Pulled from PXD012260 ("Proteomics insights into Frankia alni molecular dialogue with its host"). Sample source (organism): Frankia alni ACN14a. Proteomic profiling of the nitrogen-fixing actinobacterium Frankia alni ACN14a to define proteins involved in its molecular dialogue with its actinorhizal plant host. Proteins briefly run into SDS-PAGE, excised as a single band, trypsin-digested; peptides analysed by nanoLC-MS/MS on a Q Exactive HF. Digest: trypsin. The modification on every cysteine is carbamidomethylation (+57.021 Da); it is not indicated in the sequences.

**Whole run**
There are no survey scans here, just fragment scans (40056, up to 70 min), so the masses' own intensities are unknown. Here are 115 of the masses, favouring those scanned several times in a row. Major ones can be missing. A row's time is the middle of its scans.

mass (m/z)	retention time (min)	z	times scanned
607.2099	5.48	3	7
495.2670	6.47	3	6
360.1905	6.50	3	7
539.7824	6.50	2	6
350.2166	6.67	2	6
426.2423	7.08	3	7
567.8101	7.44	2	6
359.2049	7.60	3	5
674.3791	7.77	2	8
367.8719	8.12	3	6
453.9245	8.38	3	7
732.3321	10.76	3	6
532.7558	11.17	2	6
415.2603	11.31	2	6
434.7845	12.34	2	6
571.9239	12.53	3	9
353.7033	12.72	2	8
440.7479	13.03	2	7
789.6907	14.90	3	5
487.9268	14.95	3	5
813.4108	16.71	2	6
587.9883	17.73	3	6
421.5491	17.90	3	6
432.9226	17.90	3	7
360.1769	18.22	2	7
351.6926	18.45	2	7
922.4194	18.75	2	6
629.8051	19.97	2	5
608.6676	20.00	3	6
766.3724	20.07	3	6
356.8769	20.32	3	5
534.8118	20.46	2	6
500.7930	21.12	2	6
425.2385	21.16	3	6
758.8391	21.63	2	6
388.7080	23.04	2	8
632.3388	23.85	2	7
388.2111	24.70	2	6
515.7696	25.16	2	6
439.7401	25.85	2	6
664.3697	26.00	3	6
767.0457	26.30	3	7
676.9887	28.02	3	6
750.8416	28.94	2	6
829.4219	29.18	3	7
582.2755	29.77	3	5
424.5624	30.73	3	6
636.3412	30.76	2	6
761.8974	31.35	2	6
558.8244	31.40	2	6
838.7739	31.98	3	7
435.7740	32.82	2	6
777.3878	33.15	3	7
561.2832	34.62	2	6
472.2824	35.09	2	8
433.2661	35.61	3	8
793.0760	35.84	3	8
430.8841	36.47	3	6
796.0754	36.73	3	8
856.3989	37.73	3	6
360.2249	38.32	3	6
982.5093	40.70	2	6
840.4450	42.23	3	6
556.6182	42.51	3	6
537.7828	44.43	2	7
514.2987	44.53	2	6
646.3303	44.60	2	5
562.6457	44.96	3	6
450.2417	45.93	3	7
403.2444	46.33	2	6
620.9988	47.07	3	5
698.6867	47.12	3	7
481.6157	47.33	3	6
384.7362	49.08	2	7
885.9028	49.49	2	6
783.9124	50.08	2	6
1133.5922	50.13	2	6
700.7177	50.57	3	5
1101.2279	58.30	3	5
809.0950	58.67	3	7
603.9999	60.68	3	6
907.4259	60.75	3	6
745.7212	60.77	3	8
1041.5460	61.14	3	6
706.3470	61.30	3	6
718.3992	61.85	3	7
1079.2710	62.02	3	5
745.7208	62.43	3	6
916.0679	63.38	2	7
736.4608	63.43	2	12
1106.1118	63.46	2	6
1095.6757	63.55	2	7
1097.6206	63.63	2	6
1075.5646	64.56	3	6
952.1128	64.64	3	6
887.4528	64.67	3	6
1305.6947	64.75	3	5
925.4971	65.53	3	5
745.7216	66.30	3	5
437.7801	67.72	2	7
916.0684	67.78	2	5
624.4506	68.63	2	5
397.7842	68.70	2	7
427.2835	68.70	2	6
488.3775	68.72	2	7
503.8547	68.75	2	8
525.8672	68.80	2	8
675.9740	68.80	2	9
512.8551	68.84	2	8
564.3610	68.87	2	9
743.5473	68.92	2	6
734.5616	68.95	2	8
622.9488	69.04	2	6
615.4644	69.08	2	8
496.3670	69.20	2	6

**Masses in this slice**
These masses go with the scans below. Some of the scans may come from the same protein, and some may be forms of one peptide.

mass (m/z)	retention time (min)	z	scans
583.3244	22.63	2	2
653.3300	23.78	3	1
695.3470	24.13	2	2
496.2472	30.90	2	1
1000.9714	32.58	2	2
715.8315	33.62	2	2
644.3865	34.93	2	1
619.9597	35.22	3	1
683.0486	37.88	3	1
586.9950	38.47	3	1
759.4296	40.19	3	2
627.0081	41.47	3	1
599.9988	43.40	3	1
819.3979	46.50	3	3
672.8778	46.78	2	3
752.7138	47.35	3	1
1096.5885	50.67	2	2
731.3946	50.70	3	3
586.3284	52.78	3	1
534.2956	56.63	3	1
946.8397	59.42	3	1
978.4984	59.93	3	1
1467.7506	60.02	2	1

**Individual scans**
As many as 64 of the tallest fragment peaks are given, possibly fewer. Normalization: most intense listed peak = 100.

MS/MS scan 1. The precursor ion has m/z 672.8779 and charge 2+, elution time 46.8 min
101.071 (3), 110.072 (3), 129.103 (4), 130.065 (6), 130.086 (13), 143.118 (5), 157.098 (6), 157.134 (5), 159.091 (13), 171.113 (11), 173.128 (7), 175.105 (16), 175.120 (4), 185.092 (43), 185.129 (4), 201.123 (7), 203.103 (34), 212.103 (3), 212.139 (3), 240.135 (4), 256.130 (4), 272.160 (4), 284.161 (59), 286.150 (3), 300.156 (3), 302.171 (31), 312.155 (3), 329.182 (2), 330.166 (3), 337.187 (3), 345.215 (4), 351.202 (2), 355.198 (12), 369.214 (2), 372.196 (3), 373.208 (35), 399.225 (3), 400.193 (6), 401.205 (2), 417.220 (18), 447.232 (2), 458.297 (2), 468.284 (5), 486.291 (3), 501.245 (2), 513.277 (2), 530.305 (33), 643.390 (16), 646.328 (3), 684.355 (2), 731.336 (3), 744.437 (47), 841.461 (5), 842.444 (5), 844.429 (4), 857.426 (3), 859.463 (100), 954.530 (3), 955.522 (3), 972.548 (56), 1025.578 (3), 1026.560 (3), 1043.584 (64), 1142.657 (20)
Assignment: TTVAIDTIINQR, probability 0.99
Protein: ATP synthase subunit alpha (atpA, Q0RDB2)
Peak labels: 101.071 Imm-Q, 143.118 int(VA-28), 157.134 int(AI-28), 171.113 int(VA), 173.128 int(TV-28), 175.105 a2, 175.120 y1, 185.092 b2-18, 185.129 int(AI), 201.123 int(TV), 203.103 b2, 272.160 int(TVA), 284.161 b3-18, 286.150 y2-17, 300.156 int(AID), 302.171 b3, 312.155 int(IDT-18), 330.166 int(IDT), 345.215 a4, 355.198 b4-18, 373.208 b4, 399.225 int(VAID), 400.193 y3-17, 401.205 int(AIDT), 417.220 y3, 458.297 a5, 468.284 b5-18, 486.291 b5, 513.277 y4-17, 530.305 y4, 643.390 y5, 684.355 b7-18, 744.437 y6, 841.461 y7-18, 842.444 y7-17, 859.463 y7, 954.530 y8-18, 955.522 y8-17, 972.548 y8, 1025.578 y9-18, 1026.560 y9-17, 1043.584 y9, 1142.657 y10

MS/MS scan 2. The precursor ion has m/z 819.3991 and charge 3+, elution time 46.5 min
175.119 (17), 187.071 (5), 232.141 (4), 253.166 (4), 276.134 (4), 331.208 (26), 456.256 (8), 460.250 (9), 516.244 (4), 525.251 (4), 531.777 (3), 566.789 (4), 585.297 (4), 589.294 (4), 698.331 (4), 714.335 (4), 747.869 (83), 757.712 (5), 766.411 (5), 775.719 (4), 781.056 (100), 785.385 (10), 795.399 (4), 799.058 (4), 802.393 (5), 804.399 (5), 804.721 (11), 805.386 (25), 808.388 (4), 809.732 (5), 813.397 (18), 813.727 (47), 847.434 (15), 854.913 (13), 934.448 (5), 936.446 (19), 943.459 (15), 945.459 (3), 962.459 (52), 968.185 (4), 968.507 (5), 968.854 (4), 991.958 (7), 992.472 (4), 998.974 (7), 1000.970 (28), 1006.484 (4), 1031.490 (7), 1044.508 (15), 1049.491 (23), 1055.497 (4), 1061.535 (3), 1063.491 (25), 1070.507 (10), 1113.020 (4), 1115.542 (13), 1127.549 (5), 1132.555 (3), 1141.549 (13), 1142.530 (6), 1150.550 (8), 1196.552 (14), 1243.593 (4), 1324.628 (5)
Assignment: DALREYVDSFQATSAGREEVGR, probability 0.99
Protein: ATP synthase subunit alpha (atpA, Q0RDB2)
Peak labels: 175.119 y1, 187.071 b2, 232.141 y2, 276.134 int(FQ), 331.208 y3, 456.256 b4, 460.250 y4, 516.244 b9-18^2, 525.251 b9^2, 566.789 y11^2, 585.297 b5, 589.294 y5, 698.331 b12^2, 747.869 y14^2, 781.056 y21^3, 785.385 y7-17, 805.386 y15^2, 813.397 parent-18^3, 813.727 parent-17^3, 847.434 b7, 854.913 y16^2, 934.448 b17^2, 936.446 y17^2, 943.459 y9-17, 962.459 b8, 991.958 y18-18^2, 998.974 b18^2, 1000.970 y18^2, 1031.490 b9-18, 1044.508 y10-17, 1049.491 b9, 1061.535 y10, 1063.491 b19^2, 1070.507 y19-17^2, 1113.020 b20^2, 1115.542 y11-17, 1141.549 b21^2, 1196.552 b10, 1243.593 y12-17, 1324.628 b11

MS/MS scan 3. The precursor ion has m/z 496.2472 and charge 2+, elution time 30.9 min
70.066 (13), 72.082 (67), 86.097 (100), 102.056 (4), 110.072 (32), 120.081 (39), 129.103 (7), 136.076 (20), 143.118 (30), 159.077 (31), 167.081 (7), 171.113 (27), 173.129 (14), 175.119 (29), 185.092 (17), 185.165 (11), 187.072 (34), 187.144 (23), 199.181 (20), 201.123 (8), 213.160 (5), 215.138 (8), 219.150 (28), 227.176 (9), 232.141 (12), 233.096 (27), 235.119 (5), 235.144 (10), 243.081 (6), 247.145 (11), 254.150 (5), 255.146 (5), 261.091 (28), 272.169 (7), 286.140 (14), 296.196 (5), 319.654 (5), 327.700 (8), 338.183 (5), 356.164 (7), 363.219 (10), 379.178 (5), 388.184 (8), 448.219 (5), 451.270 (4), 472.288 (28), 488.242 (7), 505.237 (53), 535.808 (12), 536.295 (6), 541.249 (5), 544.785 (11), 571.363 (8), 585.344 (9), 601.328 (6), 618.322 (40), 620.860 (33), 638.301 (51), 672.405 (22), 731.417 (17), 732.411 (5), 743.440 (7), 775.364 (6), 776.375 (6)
Assignment: EMILGSEGR, probability 0.99
Protein: FAD-binding PCMH-type domain-containing protein (FRAAL2801, Q0RM07)
Peak labels: 86.097 Imm-L/I, 102.056 a1, 175.119 y1, 232.141 y2, 233.096 a2, 243.081 b2-18, 261.091 b2, 356.164 b3-18, 448.219 y4, 505.237 y5, 618.322 y6

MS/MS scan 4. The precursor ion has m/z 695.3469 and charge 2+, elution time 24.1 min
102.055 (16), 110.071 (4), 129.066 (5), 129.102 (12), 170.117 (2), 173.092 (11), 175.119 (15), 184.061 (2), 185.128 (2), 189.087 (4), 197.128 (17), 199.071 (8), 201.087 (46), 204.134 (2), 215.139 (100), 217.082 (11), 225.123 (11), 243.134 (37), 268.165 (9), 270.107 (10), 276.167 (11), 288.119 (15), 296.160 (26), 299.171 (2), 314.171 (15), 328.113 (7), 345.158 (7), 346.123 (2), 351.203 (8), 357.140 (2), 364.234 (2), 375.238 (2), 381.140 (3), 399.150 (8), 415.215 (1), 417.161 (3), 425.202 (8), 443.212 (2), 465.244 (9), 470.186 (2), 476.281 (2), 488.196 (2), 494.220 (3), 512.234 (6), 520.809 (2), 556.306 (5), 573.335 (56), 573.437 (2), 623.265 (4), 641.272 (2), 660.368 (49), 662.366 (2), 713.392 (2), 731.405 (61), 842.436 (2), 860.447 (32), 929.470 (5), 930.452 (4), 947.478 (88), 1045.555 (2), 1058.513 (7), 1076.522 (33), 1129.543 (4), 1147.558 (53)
Assignment: EIAESEASPTVTR, probability 0.99
Protein: FAD-binding PCMH-type domain-containing protein (FRAAL2801, Q0RM07)
Peak labels: 102.055 a1, 173.092 int(AE-28), 175.119 y1, 185.128 int(IA), 189.087 int(ES-28), 199.071 int(ES-18), 201.087 int(AE), 215.139 a2, 217.082 int(ES), 225.123 b2-18, 243.134 b2, 270.107 int(AES-18), 276.167 y2, 288.119 int(AES), 296.160 b3-18, 314.171 b3, 328.113 int(ESE-18), 346.123 int(ESE), 375.238 y3, 417.161 int(AESE), 425.202 b4-18, 443.212 b4, 476.281 y4, 512.234 b5-18, 556.306 y5-17, 573.335 y5, 641.272 b6-18, 660.368 y6, 713.392 y7-18, 731.405 y7, 842.436 y8-18, 860.447 y8, 929.470 y9-18, 930.452 y9-17, 947.478 y9, 1058.513 y10-18, 1076.522 y10, 1129.543 y11-18, 1147.558 y11

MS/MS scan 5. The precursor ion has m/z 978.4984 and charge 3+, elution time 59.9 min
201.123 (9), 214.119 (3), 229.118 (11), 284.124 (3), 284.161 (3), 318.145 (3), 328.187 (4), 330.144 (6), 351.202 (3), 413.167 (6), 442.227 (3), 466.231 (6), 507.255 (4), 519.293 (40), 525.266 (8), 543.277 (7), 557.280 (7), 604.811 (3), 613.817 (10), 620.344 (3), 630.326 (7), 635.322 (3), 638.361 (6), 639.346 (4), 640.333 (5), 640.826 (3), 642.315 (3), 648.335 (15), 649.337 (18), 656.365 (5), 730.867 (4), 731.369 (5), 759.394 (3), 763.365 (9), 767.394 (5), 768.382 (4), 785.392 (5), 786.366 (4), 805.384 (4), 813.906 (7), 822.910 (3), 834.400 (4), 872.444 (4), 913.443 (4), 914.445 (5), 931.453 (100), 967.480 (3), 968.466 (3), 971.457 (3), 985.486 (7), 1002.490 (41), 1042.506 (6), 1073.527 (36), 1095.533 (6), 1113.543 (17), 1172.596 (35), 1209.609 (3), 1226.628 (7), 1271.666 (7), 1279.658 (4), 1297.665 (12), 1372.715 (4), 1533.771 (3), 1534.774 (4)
Assignment: EVVNTLEEAGALAYTTVVAAPADEPAGFK, probability 0.99
Protein: ATP synthase subunit alpha (atpA, Q0RDB2)
Peak labels: 201.123 a2, 214.119 int(VN), 229.118 b2, 284.124 int(PAD), 328.187 b3, 351.202 y3, 413.167 int(PADE), 442.227 b4, 466.231 y9^2, 519.293 y5, 525.266 b5-18, 543.277 b5, 630.326 y6-18, 648.335 y6, 656.365 b6, 763.365 y7, 767.394 b7-18, 768.382 b7-17, 834.400 y8, 913.443 y9-18, 914.445 b8, 931.453 y9, 967.480 b9-18, 968.466 b9-17, 985.486 b9, 1002.490 y10, 1042.506 b10, 1073.527 y11, 1095.533 b11-18, 1113.543 b11, 1172.596 y12, 1209.609 b12-17, 1226.628 b12, 1271.666 y13, 1279.658 b13-18, 1297.665 b13, 1372.715 y14

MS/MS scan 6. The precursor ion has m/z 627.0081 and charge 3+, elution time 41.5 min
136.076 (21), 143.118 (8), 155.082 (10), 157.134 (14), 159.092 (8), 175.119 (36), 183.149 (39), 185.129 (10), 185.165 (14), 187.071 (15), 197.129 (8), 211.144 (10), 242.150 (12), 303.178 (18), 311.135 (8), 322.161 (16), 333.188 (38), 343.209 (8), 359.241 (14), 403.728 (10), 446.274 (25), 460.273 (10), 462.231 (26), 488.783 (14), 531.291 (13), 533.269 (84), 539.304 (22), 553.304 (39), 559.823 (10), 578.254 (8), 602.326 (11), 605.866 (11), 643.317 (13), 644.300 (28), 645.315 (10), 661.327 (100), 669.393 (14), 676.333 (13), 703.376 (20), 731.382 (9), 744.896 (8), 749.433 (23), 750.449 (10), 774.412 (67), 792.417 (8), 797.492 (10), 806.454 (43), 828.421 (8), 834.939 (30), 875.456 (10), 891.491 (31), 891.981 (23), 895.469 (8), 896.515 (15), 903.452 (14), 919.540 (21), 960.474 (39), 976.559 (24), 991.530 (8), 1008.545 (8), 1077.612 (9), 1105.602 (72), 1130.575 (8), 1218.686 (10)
Assignment: PLGRPIDGLGEIQAEGTR, probability 0.99
Protein: ATP synthase subunit alpha (atpA, Q0RDB2)
Peak labels: 175.119 y1, 183.149 a2, 187.071 int(GE), 211.144 b2, 242.150 int(IQ), 322.161 y6-18^2, 333.188 y3, 403.728 b8^2, 460.273 b9^2, 462.231 y4, 488.783 b10^2, 533.269 y5, 553.304 b11^2, 643.317 y6-18, 644.300 y6-17, 661.327 y6, 749.433 b7, 774.412 y7, 806.454 b8, 834.939 y16^2, 903.452 y8, 919.540 b9, 960.474 y9, 976.559 b10, 1077.612 a11, 1105.602 b11, 1130.575 y11, 1218.686 b12

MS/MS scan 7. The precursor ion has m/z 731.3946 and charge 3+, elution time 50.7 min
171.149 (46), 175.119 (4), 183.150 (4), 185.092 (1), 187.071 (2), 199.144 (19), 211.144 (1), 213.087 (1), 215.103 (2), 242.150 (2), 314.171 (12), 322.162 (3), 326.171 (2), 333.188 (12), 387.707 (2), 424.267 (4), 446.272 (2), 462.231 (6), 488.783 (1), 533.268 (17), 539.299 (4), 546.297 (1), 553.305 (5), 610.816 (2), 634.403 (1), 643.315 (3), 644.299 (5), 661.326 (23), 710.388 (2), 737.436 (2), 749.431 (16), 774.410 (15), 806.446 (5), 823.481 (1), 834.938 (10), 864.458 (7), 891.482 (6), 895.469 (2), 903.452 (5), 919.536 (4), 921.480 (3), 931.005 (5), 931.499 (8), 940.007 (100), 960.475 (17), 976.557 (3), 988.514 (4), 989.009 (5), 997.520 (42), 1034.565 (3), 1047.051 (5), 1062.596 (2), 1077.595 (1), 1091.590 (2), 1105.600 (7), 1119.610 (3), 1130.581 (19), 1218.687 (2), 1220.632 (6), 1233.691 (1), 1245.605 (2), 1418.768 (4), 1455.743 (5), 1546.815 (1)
Compared with scan 6, the neutral mass is about 313.16 Da heavier. Shared peaks include scan 6's y4, y5, y6, y7, y8, y9, y11 and y16^2. Moved by the same mass: scan 6's b7 to 1062.596 (b10 here), b8 to 1119.610 (b11 here), b11 to 1418.768 (b14 here).
Assignment: VVDPLGRPIDGLGEIQAEGTR, probability 0.99
Protein: ATP synthase subunit alpha (atpA, Q0RDB2)
Peak labels: 171.149 a2, 175.119 y1, 183.150 int(PL-28), 185.092 int(DP-28), 187.071 int(GE), 199.144 b2, 211.144 int(PL), 213.087 int(DP), 215.103 int(VD), 242.150 int(IQ), 314.171 b3, 322.162 y6-18^2, 326.171 int(DPL), 333.188 y3, 387.707 y7^2, 424.267 int(PLGR), 462.231 y4, 533.268 y5, 634.403 int(PLGRPI), 643.315 y6-18, 644.299 y6-17, 661.326 y6, 737.436 b7, 774.410 y7, 834.938 y16^2, 891.482 y17^2, 903.452 y8, 931.005 y18-18^2, 931.499 y18-17^2, 940.007 y18^2, 960.475 y9, 988.514 y19-18^2, 989.009 y19-17^2, 997.520 y19^2, 1047.051 y20^2, 1062.596 b10, 1119.610 b11, 1130.581 y11, 1245.605 y12, 1418.768 b14, 1455.743 y14

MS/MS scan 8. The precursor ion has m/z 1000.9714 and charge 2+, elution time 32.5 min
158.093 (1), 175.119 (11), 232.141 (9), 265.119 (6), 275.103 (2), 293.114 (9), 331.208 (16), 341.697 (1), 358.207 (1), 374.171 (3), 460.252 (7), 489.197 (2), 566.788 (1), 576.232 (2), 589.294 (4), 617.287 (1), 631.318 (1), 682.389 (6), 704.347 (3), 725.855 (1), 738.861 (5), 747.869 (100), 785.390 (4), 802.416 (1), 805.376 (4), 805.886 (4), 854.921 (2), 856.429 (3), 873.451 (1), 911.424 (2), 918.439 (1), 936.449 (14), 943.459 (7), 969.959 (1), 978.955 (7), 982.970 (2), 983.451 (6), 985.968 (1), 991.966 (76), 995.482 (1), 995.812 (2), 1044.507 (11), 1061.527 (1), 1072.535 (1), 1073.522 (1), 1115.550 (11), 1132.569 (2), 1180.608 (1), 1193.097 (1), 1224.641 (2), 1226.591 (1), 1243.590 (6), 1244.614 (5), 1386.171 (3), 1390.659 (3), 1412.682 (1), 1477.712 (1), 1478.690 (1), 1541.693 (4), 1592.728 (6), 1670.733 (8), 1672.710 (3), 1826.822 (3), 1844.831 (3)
Relative to scan 2, the neutral mass is about 455.25 Da lighter. Recurring here: scan 2's y4, y5, y10, y11^2, y14^2, y15^2, y16^2 and y17^2.
Assignment: EYVDSFQATSAGREEVGR, probability 0.99
Protein: ATP synthase subunit alpha (atpA, Q0RDB2)
Peak labels: 158.093 y1-17, 175.119 y1, 232.141 y2, 265.119 a2, 275.103 b2-18, 293.114 b2, 331.208 y3, 374.171 b3-18, 460.252 y4, 489.197 b4-18, 566.788 y11^2, 576.232 b5-18, 589.294 y5, 704.347 y13^2, 738.861 y14-18^2, 747.869 y14^2, 785.390 y7-17, 802.416 y7, 805.376 y15^2, 854.921 y16^2, 856.429 y8-17, 873.451 y8, 936.449 y17^2, 943.459 y9-17, 991.966 parent-18^2, 1044.507 y10-17, 1061.527 y10, 1115.550 y11-17, 1132.569 y11, 1243.590 y12-17, 1390.659 y13-17, 1477.712 y14-17, 1541.693 b14, 1592.728 y15-17, 1670.733 b15, 1826.822 b17

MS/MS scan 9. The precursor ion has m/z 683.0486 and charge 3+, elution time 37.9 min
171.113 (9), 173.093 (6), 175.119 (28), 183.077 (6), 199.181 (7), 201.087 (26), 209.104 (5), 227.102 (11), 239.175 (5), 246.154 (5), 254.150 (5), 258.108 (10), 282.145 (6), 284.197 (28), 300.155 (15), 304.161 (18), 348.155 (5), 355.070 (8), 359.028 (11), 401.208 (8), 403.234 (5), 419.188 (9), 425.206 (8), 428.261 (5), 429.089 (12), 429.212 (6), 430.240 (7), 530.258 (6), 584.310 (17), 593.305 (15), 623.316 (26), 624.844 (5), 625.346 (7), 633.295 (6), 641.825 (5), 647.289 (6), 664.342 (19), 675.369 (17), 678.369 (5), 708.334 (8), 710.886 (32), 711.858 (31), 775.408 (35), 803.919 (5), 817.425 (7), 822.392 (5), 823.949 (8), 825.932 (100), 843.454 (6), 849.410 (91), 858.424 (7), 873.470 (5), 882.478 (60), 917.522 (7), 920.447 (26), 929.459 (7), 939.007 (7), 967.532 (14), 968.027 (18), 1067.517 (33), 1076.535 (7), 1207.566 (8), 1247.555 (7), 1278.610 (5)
Assignment: LGIITEATVQVHRVPEER, probability 0.99
Protein: FAD-binding PCMH-type domain-containing protein (FRAAL2801, Q0RM07)
Peak labels: 171.113 b2, 175.119 y1, 284.197 b3, 304.161 y2, 530.258 y4, 624.844 y10^2, 625.346 y10^2+i, 675.369 y11^2, 710.886 y12^2, 775.408 y13^2, 817.425 y14-17^2, 825.932 y14^2, 873.470 y15-18^2, 882.478 y15^2, 967.532 y17^2, 968.027 y17^2+i
Looks chimeric with: AGEFVEHAMFAGHAYGTPR (3+), giving 258.108 b3, 430.240 y4, 593.305 y5, 664.342 y6, 858.424 y8, 929.459 y9, 1076.535 y10, 1207.566 y11, 1247.555 b12, 1278.610 y12

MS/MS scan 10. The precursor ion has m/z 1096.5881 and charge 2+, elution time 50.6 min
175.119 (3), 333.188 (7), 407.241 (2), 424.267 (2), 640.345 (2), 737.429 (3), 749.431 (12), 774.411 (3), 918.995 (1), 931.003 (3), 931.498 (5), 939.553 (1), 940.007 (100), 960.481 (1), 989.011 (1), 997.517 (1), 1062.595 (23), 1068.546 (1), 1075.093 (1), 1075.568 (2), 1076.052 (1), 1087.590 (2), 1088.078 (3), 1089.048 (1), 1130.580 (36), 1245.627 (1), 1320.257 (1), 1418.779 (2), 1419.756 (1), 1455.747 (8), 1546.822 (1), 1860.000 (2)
Same neutral mass as scan 7, at another charge and at about the same time. Recurring here: that scan's y1, y3, y7, y9, y11, y14, y18^2 and y19^2.
Assignment: VVDPLGRPIDGLGEIQAEGTR, probability 0.90
Protein: ATP synthase subunit alpha (atpA, Q0RDB2)
Peak labels: 175.119 y1, 333.188 y3, 424.267 int(PLGR), 737.429 b7, 774.411 y7, 931.003 y18-18^2, 931.498 y18-17^2, 940.007 y18^2, 960.481 y9, 989.011 y19-17^2, 997.517 y19^2, 1062.595 b10, 1087.590 parent-18^2, 1088.078 parent-17^2, 1130.580 y11, 1418.779 b14, 1455.747 y14, 1860.000 b18

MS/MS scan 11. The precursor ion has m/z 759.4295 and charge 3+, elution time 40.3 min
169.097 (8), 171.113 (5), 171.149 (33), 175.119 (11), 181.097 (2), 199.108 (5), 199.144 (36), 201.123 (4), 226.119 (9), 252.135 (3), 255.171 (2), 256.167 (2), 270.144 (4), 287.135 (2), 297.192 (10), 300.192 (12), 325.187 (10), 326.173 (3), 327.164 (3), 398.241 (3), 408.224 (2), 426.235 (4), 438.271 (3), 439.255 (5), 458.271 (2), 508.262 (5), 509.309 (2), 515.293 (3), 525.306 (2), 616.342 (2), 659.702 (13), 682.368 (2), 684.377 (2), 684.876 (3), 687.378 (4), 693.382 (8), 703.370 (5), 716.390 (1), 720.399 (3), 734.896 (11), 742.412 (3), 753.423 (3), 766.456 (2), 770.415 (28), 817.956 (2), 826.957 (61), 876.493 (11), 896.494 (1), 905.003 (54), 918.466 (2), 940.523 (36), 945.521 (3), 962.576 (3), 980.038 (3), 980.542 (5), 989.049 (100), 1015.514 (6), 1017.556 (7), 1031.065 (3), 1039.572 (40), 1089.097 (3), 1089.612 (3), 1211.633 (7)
Assignment: VVTPAGVLATRPVPSQSTGPSVR, probability 0.99
Protein: FAD-binding PCMH-type domain-containing protein (FRAAL2801, Q0RM07)
Peak labels: 169.097 int(PA), 171.113 int(TP-28), 171.149 a2, 175.119 y1, 181.097 int(TP-18), 199.108 int(TP), 199.144 b2, 201.123 int(VT), 226.119 int(PAG), 252.135 int(TPA-18), 270.144 int(TPA), 300.192 b3, 325.187 int(PAGV), 327.164 int(TPAG), 438.271 int(PAGVL), 458.271 y4, 508.262 y10^2, 509.309 int(PAGVLA), 515.293 y5, 525.306 b6, 616.342 y6, 659.702 y20^3, 684.377 y13^2, 684.876 y13^2+i, 693.382 y21^3, 703.370 y7, 734.896 y14^2, 753.423 parent-18^3, 770.415 y15^2, 817.956 y16-18^2, 826.957 y16^2, 876.493 y17^2, 896.494 y18-17^2, 905.003 y18^2, 918.466 y9, 940.523 y19^2, 980.038 y20-18^2, 980.542 y20-17^2, 989.049 y20^2, 1015.514 y10, 1031.065 y21-17^2, 1039.572 y21^2, 1089.097 y22^2, 1211.633 y12

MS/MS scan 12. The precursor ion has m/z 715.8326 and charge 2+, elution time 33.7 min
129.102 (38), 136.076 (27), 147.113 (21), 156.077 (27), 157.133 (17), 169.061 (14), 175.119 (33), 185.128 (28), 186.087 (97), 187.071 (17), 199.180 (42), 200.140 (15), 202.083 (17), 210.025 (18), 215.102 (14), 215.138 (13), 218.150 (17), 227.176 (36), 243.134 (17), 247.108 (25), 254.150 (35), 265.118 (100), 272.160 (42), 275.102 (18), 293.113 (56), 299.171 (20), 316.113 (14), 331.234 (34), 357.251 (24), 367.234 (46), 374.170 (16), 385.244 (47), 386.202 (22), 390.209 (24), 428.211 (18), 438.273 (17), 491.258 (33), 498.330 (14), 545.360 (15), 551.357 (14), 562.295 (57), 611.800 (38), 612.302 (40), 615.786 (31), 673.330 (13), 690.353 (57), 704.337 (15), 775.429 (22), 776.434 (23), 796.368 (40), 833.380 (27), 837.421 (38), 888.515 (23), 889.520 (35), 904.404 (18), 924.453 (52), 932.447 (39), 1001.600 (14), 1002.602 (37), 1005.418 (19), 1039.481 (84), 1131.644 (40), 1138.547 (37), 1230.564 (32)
Relative to scan 8, the neutral mass is about 570.28 Da lighter. Shared peaks include scan 8's b2 and y1. Shifted by that mass: scan 8's y10 to 491.258 (y5 here), y11 to 562.295 (y6 here).
Assignment: EYVDSFQATSAGR, probability 0.99
Protein: ATP synthase subunit alpha (atpA, Q0RDB2)
Peak labels: 136.076 Imm-Y, 175.119 y1, 265.118 a2, 275.102 b2-18, 293.113 b2, 374.170 b3-18, 390.209 y4, 491.258 y5, 562.295 y6, 673.330 y7-17, 690.353 y7, 837.421 y8, 924.453 y9, 1039.481 y10, 1138.547 y11
Looks chimeric with: ANIELLNETGVKK (2+), giving 147.113 y1, 186.087 b2, 299.171 b3, 428.211 b4, 775.429 y7, 888.515 y8, 1001.600 y9

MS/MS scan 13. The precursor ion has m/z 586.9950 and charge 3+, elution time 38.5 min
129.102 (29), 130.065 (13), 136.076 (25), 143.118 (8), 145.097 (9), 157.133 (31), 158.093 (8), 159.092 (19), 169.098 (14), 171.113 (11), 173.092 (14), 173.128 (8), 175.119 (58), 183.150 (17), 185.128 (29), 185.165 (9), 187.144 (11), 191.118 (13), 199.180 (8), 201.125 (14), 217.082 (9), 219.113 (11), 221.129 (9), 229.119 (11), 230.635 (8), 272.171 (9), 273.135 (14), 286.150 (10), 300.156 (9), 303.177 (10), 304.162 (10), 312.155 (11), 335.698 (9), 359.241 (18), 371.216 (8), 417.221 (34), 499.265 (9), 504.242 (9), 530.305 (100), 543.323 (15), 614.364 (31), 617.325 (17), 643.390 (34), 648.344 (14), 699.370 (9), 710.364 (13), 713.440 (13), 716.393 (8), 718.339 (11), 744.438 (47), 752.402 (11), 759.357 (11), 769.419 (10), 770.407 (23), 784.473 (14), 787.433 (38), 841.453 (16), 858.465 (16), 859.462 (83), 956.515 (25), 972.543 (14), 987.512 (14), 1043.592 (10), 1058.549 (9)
Against scan 1, this peptide measures about 414.22 Da heavier. The peaks in common include that scan's y1, y3, y4, y5, y6, y7, y8 and y9. Moved by the same mass: scan 1's b2 to 617.325 (b6 here), b3 to 716.393 (b7 here), b4 to 787.433 (b8 here).
Assignment: QTGKTTVAIDTIINQR, probability 0.99
Protein: ATP synthase subunit alpha (atpA, Q0RDB2)
Peak labels: 143.118 int(VA-28), 157.133 int(AI-28), 158.093 y1-17, 171.113 int(VA), 173.128 int(TV-28), 175.119 y1, 185.128 int(AI), 201.125 int(TV), 217.082 int(DT), 229.119 int(ID), 286.150 y2-17, 300.156 int(AID), 303.177 y2, 417.221 y3, 499.265 b10-18^2, 530.305 y4, 617.325 b6, 643.390 y5, 699.370 b7-17, 716.393 b7, 744.438 y6, 769.419 b8-18, 770.407 b8-17, 787.433 b8, 841.453 y7-18, 859.462 y7, 972.543 y8, 1043.592 y9

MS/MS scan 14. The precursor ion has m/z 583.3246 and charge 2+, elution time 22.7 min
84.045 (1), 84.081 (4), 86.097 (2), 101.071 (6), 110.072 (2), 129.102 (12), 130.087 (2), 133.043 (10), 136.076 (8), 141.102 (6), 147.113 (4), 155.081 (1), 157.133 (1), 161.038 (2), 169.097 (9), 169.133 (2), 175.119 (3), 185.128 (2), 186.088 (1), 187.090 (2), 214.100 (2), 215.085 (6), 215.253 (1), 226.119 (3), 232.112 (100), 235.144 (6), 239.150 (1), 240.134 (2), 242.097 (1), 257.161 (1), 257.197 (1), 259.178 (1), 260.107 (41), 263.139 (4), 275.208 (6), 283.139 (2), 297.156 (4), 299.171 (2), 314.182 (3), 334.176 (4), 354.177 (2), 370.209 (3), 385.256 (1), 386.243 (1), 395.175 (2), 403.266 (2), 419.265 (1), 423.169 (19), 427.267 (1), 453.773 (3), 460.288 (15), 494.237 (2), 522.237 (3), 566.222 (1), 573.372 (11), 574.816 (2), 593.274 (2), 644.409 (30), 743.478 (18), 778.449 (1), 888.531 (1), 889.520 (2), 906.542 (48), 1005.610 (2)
Assignment: CVYVAIGQKK, probability 0.99
Protein: ATP synthase subunit alpha (atpA, Q0RDB2)
Peak labels: 84.045 Imm-Q-17, 84.081 Imm-K-17, 86.097 Imm-L/I, 101.071 Imm-Q, 129.102 y1-18, 130.087 y1-17, 133.043 a1, 136.076 Imm-Y, 147.113 y1, 157.133 int(AI-28), 185.128 int(AI), 186.088 int(GQ), 232.112 a2, 235.144 int(VY-28), 242.097 b2-18, 257.161 int(QK), 257.197 y2-18, 260.107 b2, 263.139 int(VY), 275.208 y2, 299.171 int(IGQ), 314.182 int(GQK), 334.176 int(YVA), 370.209 int(AIGQ), 385.256 y3-18, 386.243 y3-17, 395.175 a3, 403.266 y3, 423.169 b3, 427.267 int(IGQK), 453.773 y8^2, 460.288 y4, 522.237 b4, 573.372 y5, 574.816 parent-17^2, 593.274 b5, 644.409 y6, 743.478 y7, 889.520 y8-17, 906.542 y8, 1005.610 y9

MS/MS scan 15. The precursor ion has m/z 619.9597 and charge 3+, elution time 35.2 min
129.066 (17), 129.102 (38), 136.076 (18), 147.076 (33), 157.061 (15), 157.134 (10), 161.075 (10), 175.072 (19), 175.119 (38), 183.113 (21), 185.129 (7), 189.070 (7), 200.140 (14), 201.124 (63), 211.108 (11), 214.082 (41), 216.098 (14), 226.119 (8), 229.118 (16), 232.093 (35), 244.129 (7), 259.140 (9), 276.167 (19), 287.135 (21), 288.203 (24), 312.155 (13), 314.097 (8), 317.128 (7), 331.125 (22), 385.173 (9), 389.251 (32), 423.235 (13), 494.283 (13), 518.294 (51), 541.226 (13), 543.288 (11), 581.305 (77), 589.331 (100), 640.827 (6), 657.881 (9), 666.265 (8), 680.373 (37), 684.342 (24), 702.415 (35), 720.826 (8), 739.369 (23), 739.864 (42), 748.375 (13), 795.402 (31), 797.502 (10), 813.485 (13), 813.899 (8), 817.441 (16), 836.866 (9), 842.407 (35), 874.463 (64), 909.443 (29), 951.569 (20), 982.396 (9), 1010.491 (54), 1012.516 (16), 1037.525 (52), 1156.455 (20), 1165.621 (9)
Assignment: SSGMQSDKYGDIAEITR, probability 0.99
Protein: FAD-binding PCMH-type domain-containing protein (FRAAL2801, Q0RM07)
Peak labels: 136.076 Imm-Y, 147.076 a2, 157.061 b2-18, 157.134 int(IA-28), 161.075 int(GM-28), 175.072 b2, 175.119 y1, 185.129 int(IA), 189.070 int(GM), 201.124 int(DI-28), 214.082 b3-18, 216.098 int(QS), 229.118 int(DI), 232.093 b3, 244.129 int(DK), 259.140 y2-17, 276.167 y2, 317.128 int(GMQ), 331.125 int(QSD), 389.251 y3, 518.294 y4, 589.331 y5, 640.827 y11^2, 684.342 y12^2, 702.415 y6, 739.369 y13-18^2, 739.864 y13-17^2, 748.375 y13^2, 813.899 y14^2, 817.441 y7, 842.407 y15^2, 874.463 y8, 1037.525 y9, 1156.455 b11, 1165.621 y10

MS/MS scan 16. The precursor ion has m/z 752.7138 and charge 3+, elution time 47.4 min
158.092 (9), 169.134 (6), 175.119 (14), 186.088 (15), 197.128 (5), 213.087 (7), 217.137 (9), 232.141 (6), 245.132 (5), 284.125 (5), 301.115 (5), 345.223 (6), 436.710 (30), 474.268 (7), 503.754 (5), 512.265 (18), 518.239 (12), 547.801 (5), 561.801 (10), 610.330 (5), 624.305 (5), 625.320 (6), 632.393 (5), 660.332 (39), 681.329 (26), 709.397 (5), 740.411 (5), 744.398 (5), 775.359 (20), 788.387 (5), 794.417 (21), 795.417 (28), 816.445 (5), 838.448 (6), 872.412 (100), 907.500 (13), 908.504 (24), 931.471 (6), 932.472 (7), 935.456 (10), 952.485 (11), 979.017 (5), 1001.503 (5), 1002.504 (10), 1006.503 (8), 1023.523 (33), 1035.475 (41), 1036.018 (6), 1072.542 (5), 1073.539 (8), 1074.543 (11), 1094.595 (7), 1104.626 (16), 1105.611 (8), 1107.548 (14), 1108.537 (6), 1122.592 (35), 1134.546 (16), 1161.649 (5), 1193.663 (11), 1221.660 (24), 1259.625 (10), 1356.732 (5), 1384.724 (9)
Assignment: NADLGRLPDAVVYPDGEEAVR, probability 0.99
Protein: FAD-binding PCMH-type domain-containing protein (FRAAL2801, Q0RM07)
Peak labels: 158.092 a2, 175.119 y1, 186.088 b2, 213.087 int(PD), 284.125 int(PDA), 301.115 b3, 345.223 y3, 436.710 y8^2, 474.268 y4, 503.754 b10-17^2, 512.265 b10^2, 518.239 y9^2, 561.801 b11^2, 660.332 y6, 740.411 b7, 775.359 y7, 872.412 y8, 935.456 b9-17, 952.485 b9, 1006.503 b10-17, 1023.523 b10, 1035.475 y9, 1036.018 y19^2, 1094.595 a11, 1122.592 b11, 1134.546 y10, 1193.663 a12, 1221.660 b12, 1356.732 a13, 1384.724 b13

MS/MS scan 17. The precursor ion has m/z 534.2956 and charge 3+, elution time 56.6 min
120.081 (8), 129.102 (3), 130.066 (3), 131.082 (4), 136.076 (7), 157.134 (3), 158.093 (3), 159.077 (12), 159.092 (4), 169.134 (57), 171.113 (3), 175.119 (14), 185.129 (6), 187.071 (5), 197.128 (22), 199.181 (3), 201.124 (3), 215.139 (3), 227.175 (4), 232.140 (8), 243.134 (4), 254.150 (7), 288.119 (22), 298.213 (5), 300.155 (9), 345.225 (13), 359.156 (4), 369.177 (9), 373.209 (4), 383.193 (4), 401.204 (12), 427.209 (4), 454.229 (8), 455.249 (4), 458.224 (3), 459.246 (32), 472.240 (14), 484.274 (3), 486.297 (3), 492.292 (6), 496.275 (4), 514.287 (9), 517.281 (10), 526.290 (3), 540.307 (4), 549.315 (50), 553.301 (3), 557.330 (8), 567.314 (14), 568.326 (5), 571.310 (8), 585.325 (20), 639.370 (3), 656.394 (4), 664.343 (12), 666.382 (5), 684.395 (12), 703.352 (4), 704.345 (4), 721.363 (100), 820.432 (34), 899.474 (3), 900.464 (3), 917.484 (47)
Assignment: TGEILAVPVGDGFLGR, probability 0.99
Protein: ATP synthase subunit alpha (atpA, Q0RDB2)
Peak labels: 120.081 Imm-F, 131.082 a2, 157.134 int(LA-28), 158.093 y1-17, 159.077 b2, 169.134 int(VP-28), 171.113 int(AV), 175.119 y1, 185.129 int(LA), 187.071 int(GE), 197.128 int(VP), 199.181 int(IL-28), 215.139 int(EI-28), 227.175 int(IL), 232.140 y2, 243.134 int(EI), 254.150 int(PVG), 288.119 b3, 298.213 int(ILA), 300.155 int(GEI), 345.225 y3, 369.177 int(PVGD), 373.209 a4, 383.193 b4-18, 401.204 b4, 459.246 y9^2, 492.292 y4, 496.275 b5-18, 514.287 b5, 549.315 y5, 557.330 a6, 567.314 b6-18, 585.325 b6, 656.394 a7, 664.343 y6, 666.382 b7-18, 684.395 b7, 703.352 y7-18, 721.363 y7, 820.432 y8, 899.474 y9-18, 900.464 y9-17, 917.484 y9

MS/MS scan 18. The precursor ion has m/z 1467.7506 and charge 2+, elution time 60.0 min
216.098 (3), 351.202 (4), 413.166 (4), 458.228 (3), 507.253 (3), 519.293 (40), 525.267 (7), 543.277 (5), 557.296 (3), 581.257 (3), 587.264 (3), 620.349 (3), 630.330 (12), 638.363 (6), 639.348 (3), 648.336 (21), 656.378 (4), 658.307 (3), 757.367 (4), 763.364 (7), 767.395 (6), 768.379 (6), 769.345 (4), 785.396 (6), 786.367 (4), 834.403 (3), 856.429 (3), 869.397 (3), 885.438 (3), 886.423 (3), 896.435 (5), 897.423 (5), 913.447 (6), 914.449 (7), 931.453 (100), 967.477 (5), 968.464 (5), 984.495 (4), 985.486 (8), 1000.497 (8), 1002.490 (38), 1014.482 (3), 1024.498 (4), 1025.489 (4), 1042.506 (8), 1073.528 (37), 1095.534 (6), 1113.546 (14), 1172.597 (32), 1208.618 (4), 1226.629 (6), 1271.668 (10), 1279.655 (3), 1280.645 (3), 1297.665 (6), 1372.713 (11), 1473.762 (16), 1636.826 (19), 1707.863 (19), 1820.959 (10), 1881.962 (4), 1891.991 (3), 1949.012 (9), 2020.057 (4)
Assignment: EVVNTLEEAGALAYTTVVAAPADEPAGFK via the M+1 peak, probability 0.99
Protein: ATP synthase subunit alpha (atpA, Q0RDB2)
Peak labels: 216.098 int(NT), 351.202 y3, 413.166 int(PADE), 458.228 int(NTLE), 519.293 y5, 525.267 b5-18, 543.277 b5, 581.257 int(PADEPA), 630.330 y6-18, 648.336 y6, 763.364 y7, 767.395 b7-18, 768.379 b7-17, 834.403 y8, 896.435 b8-18, 897.423 b8-17, 913.447 y9-18, 914.449 b8, 931.453 y9, 967.477 b9-18, 968.464 b9-17, 985.486 b9, 1002.490 y10, 1024.498 b10-18, 1025.489 b10-17, 1042.506 b10, 1073.528 y11, 1095.534 b11-18, 1113.546 b11, 1172.597 y12, 1208.618 b12-18, 1226.629 b12, 1271.668 y13, 1279.655 b13-18, 1280.645 b13-17, 1297.665 b13, 1372.713 y14, 1473.762 y15, 1636.826 y16, 1707.863 y17, 1820.959 y18, 1891.991 y19, 1949.012 y20, 2020.057 y21

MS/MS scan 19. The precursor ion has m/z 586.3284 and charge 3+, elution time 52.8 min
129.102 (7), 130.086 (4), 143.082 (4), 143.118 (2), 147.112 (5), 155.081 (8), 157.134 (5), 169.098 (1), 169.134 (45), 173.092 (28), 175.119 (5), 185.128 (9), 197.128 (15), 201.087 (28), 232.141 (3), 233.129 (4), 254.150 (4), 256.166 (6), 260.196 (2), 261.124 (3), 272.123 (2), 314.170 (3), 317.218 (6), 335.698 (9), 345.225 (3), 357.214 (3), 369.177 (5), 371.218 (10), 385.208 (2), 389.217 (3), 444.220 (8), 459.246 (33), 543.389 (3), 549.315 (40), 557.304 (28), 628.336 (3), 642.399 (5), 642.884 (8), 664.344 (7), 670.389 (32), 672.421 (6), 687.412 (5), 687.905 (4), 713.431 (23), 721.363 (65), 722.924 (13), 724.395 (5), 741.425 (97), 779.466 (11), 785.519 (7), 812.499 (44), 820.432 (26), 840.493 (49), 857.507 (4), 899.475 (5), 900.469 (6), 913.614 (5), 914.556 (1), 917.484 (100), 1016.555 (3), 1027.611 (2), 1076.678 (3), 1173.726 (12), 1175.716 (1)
Against scan 17, this peptide measures about 156.10 Da heavier. Shared peaks include scan 17's y2, y3, y5, y6, y7, y8, y9 and y9^2. Moved by the same mass: that scan's b3 to 444.220 (b4 here), b4 to 557.304 (b5 here), b5 to 670.389 (b6 here), b6 to 741.425 (b7 here), b7 to 840.493 (b8 here).
Assignment: RTGEILAVPVGDGFLGR, probability 0.99
Protein: ATP synthase subunit alpha (atpA, Q0RDB2)
Peak labels: 157.134 int(LA-28), 169.134 int(VP-28), 175.119 y1, 185.128 int(LA), 197.128 int(VP), 232.141 y2, 254.150 int(PVG), 272.123 int(VGD), 335.698 b6^2, 345.225 y3, 369.177 int(PVGD), 371.218 b7^2, 444.220 b4, 459.246 y9^2, 549.315 y5, 557.304 b5, 664.344 y6, 670.389 b6, 713.431 a7, 721.363 y7, 724.395 b7-17, 741.425 b7, 812.499 a8, 820.432 y8, 840.493 b8, 899.475 y9-18, 917.484 y9, 1016.555 y10
Looks chimeric with: AELAAEPYKIELIGLK (3+), giving 147.112 y1, 201.087 b2, 260.196 y2, 314.170 b3, 317.218 y3, 385.208 b4, 543.389 y5, 785.519 y7, 913.614 y8, 1076.678 y9, 1173.726 y10

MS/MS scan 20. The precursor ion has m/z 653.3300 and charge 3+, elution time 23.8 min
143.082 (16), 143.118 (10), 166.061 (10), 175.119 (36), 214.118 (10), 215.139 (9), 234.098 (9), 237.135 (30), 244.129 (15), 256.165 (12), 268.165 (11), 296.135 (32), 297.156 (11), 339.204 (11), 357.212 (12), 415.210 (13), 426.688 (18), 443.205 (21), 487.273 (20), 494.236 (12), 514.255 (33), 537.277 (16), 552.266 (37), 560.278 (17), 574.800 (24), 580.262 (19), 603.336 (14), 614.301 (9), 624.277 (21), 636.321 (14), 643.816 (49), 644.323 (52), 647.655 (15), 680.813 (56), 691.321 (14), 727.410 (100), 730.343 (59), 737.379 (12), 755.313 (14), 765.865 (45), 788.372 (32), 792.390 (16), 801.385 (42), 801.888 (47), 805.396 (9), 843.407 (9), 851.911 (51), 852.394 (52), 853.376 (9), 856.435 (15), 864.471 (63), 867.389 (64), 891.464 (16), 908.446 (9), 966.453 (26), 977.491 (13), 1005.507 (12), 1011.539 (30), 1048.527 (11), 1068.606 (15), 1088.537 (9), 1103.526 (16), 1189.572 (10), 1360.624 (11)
Assignment: AALTAAVGAEHVHTDAHMR, probability 0.99
Protein: FAD-binding PCMH-type domain-containing protein (FRAAL2801, Q0RM07)
Peak labels: 143.082 b2, 175.119 y1, 244.129 int(TAA), 256.165 b3, 339.204 b4-18, 357.212 b4, 514.255 y4, 552.266 y9^2, 647.655 parent-17^3, 680.813 y12^2, 765.865 y14^2, 792.390 y15-18^2, 801.385 y15^2, 801.888 y15^2+i, 843.407 y16-17^2, 851.911 y16^2, 867.389 y7, 908.446 y17^2, 966.453 y8, 1103.526 y9, 1360.624 y12
Looks chimeric with: GTHFHPGELVGR (2+), giving 296.135 b3, 443.205 b4, 580.262 b5, 727.410 y7, 864.471 y8, 1011.539 y9

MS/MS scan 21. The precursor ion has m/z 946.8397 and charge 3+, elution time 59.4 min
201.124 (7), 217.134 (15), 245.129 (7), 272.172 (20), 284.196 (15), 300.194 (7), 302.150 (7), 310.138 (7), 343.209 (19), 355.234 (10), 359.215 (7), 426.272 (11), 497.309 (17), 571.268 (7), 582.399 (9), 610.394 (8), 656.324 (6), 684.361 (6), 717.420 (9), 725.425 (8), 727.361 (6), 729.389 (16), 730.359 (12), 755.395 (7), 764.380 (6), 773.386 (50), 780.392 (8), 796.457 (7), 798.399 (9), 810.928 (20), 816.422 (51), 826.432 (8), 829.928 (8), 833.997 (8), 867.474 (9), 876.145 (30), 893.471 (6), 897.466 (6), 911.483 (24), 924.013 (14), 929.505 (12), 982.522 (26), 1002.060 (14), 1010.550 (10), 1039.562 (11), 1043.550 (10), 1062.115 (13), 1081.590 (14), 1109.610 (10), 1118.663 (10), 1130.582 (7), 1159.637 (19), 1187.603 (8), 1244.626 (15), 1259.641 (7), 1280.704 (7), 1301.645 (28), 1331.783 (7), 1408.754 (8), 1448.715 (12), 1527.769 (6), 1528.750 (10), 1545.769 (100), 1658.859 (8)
Assignment: AVLAAALDADAVVIPFGGGSNISGSLEAPR, probability 0.99
Protein: FAD-binding PCMH-type domain-containing protein (FRAAL2801, Q0RM07)
Peak labels: 201.124 int(IS), 217.134 int(PF-28), 245.129 int(PF), 272.172 y2, 284.196 b3, 302.150 int(PFG), 343.209 y3, 355.234 b4, 426.272 b5, 497.309 b6, 582.399 a7, 610.394 b7, 725.425 b8, 729.389 y7, 764.380 y16-18^2, 773.386 y16^2, 796.457 b9, 816.422 y8, 829.928 y17^2, 893.471 b10-18, 911.483 b10, 929.505 y9, 982.522 b11, 1043.550 y10, 1081.590 b12, 1130.582 y11, 1187.603 y12, 1244.626 y13, 1301.645 y14, 1448.715 y15, 1527.769 y16-18, 1528.750 y16-17, 1545.769 y16, 1658.859 y17

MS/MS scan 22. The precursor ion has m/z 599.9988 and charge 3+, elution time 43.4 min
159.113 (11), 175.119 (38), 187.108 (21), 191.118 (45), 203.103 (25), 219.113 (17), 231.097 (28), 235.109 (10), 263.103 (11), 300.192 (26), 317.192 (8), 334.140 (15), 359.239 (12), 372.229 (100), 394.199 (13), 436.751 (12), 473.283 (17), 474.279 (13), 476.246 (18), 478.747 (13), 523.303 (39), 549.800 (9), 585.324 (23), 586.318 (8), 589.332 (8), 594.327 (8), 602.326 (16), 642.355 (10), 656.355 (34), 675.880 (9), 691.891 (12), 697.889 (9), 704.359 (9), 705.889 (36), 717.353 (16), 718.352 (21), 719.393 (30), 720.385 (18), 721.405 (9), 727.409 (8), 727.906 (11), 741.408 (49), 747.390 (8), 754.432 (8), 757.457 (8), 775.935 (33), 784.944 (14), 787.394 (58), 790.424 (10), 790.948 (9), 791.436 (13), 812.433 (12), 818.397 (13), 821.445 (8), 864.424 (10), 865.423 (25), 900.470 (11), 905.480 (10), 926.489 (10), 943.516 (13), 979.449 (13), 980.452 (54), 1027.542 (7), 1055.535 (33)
Assignment: TELSIRPEEIRDALR, probability 0.99
Protein: ATP synthase subunit alpha (atpA, Q0RDB2)
Peak labels: 175.119 y1, 203.103 a2, 231.097 b2, 359.239 y3, 372.229 y6^2, 436.751 y7^2, 523.303 y13^3, 549.800 y9^2, 594.327 parent-17^3, 675.880 y11-17^2, 719.393 y12-17^2, 720.385 b12^2, 727.906 y12^2, 747.390 b13-17^2, 775.935 y13-17^2, 812.433 b14^2, 926.489 b8, 1027.542 a9, 1055.535 b9

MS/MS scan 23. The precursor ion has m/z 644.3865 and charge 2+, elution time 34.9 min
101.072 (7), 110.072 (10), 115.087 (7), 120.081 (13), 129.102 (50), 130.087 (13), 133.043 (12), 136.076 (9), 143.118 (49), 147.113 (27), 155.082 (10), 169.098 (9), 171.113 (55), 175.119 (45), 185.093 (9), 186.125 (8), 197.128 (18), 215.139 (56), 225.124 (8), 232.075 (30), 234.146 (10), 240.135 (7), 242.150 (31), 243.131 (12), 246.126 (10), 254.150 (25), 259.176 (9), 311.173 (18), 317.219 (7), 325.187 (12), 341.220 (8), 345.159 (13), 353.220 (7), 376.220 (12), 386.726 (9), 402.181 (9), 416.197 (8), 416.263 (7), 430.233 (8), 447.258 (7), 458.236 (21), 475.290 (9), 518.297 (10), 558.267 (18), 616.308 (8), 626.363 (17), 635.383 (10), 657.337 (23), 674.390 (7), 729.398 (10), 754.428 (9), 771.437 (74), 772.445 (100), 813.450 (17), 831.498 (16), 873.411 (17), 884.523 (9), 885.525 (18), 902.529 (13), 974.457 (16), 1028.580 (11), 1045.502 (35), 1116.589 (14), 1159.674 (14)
Assignment: KGSLASGLVSAGLK, probability 0.90
Protein: FAD-binding PCMH-type domain-containing protein (FRAAL2801, Q0RM07)
Peak labels: 129.102 y1-18, 130.087 y1-17, 147.113 y1, 169.098 b2-17, 186.125 b2, 317.219 y3, 475.290 y5, 635.383 parent-18^2, 831.498 y9, 884.523 y10-18, 902.529 y10, 1028.580 b12, 1159.674 y13
Looks chimeric with: AVACLPGVAATQK (2+), giving 171.113 b2, 242.150 b3, 376.220 y3, 402.181 b4, 447.258 y4, 518.297 y5, 674.390 y7, 771.437 y8

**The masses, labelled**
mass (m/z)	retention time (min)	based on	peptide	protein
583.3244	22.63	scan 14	CVYVAIGQKK	atpA
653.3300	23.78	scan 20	AALTAAVGAEHVHTDAHMR	FAD-binding PCMH-type domain-containing protein (Q0RM07)
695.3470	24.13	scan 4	EIAESEASPTVTR	FAD-binding PCMH-type domain-containing protein (Q0RM07)
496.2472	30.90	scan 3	EMILGSEGR	FAD-binding PCMH-type domain-containing protein (Q0RM07)
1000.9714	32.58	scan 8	EYVDSFQATSAGREEVGR	atpA
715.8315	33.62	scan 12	EYVDSFQATSAGR	atpA
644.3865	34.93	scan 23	KGSLASGLVSAGLK	FAD-binding PCMH-type domain-containing protein (Q0RM07)
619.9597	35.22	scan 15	SSGMQSDKYGDIAEITR	FAD-binding PCMH-type domain-containing protein (Q0RM07)
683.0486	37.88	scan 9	LGIITEATVQVHRVPEER	FAD-binding PCMH-type domain-containing protein (Q0RM07)
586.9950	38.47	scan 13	QTGKTTVAIDTIINQR	atpA
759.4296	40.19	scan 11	VVTPAGVLATRPVPSQSTGPSVR	FAD-binding PCMH-type domain-containing protein (Q0RM07)
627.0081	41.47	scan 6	PLGRPIDGLGEIQAEGTR	atpA
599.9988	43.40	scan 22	TELSIRPEEIRDALR	atpA
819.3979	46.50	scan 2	DALREYVDSFQATSAGREEVGR	atpA
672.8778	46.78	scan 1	TTVAIDTIINQR	atpA
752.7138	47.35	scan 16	NADLGRLPDAVVYPDGEEAVR	FAD-binding PCMH-type domain-containing protein (Q0RM07)
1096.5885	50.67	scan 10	VVDPLGRPIDGLGEIQAEGTR	atpA
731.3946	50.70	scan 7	VVDPLGRPIDGLGEIQAEGTR	atpA
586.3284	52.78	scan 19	RTGEILAVPVGDGFLGR	atpA
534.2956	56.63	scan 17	TGEILAVPVGDGFLGR	atpA
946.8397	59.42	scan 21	AVLAAALDADAVVIPFGGGSNISGSLEAPR	FAD-binding PCMH-type domain-containing protein (Q0RM07)
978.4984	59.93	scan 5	EVVNTLEEAGALAYTTVVAAPADEPAGFK	atpA
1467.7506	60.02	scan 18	EVVNTLEEAGALAYTTVVAAPADEPAGFK via the M+1 peak	atpA

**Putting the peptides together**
- Scans 1, 2, 5, 6, 7, 8, 10, 12, 13, 14, 17, 18, 19 and 22: 12 peptides of ATP synthase subunit alpha (atpA, Q0RDB2). These scans cover residues 2-34, 94-131, 176-191, 205-214 and 219-247 of its 552 residues.
- Scans 3, 4, 9, 11, 15, 16, 20, 21 and 23: 9 peptides of FAD-binding PCMH-type domain-containing protein (FRAAL2801, Q0RM07). These scans cover residues 79-97, 114-164, 233-249, 253-302, 321-333 and 349-362 of its 595 residues.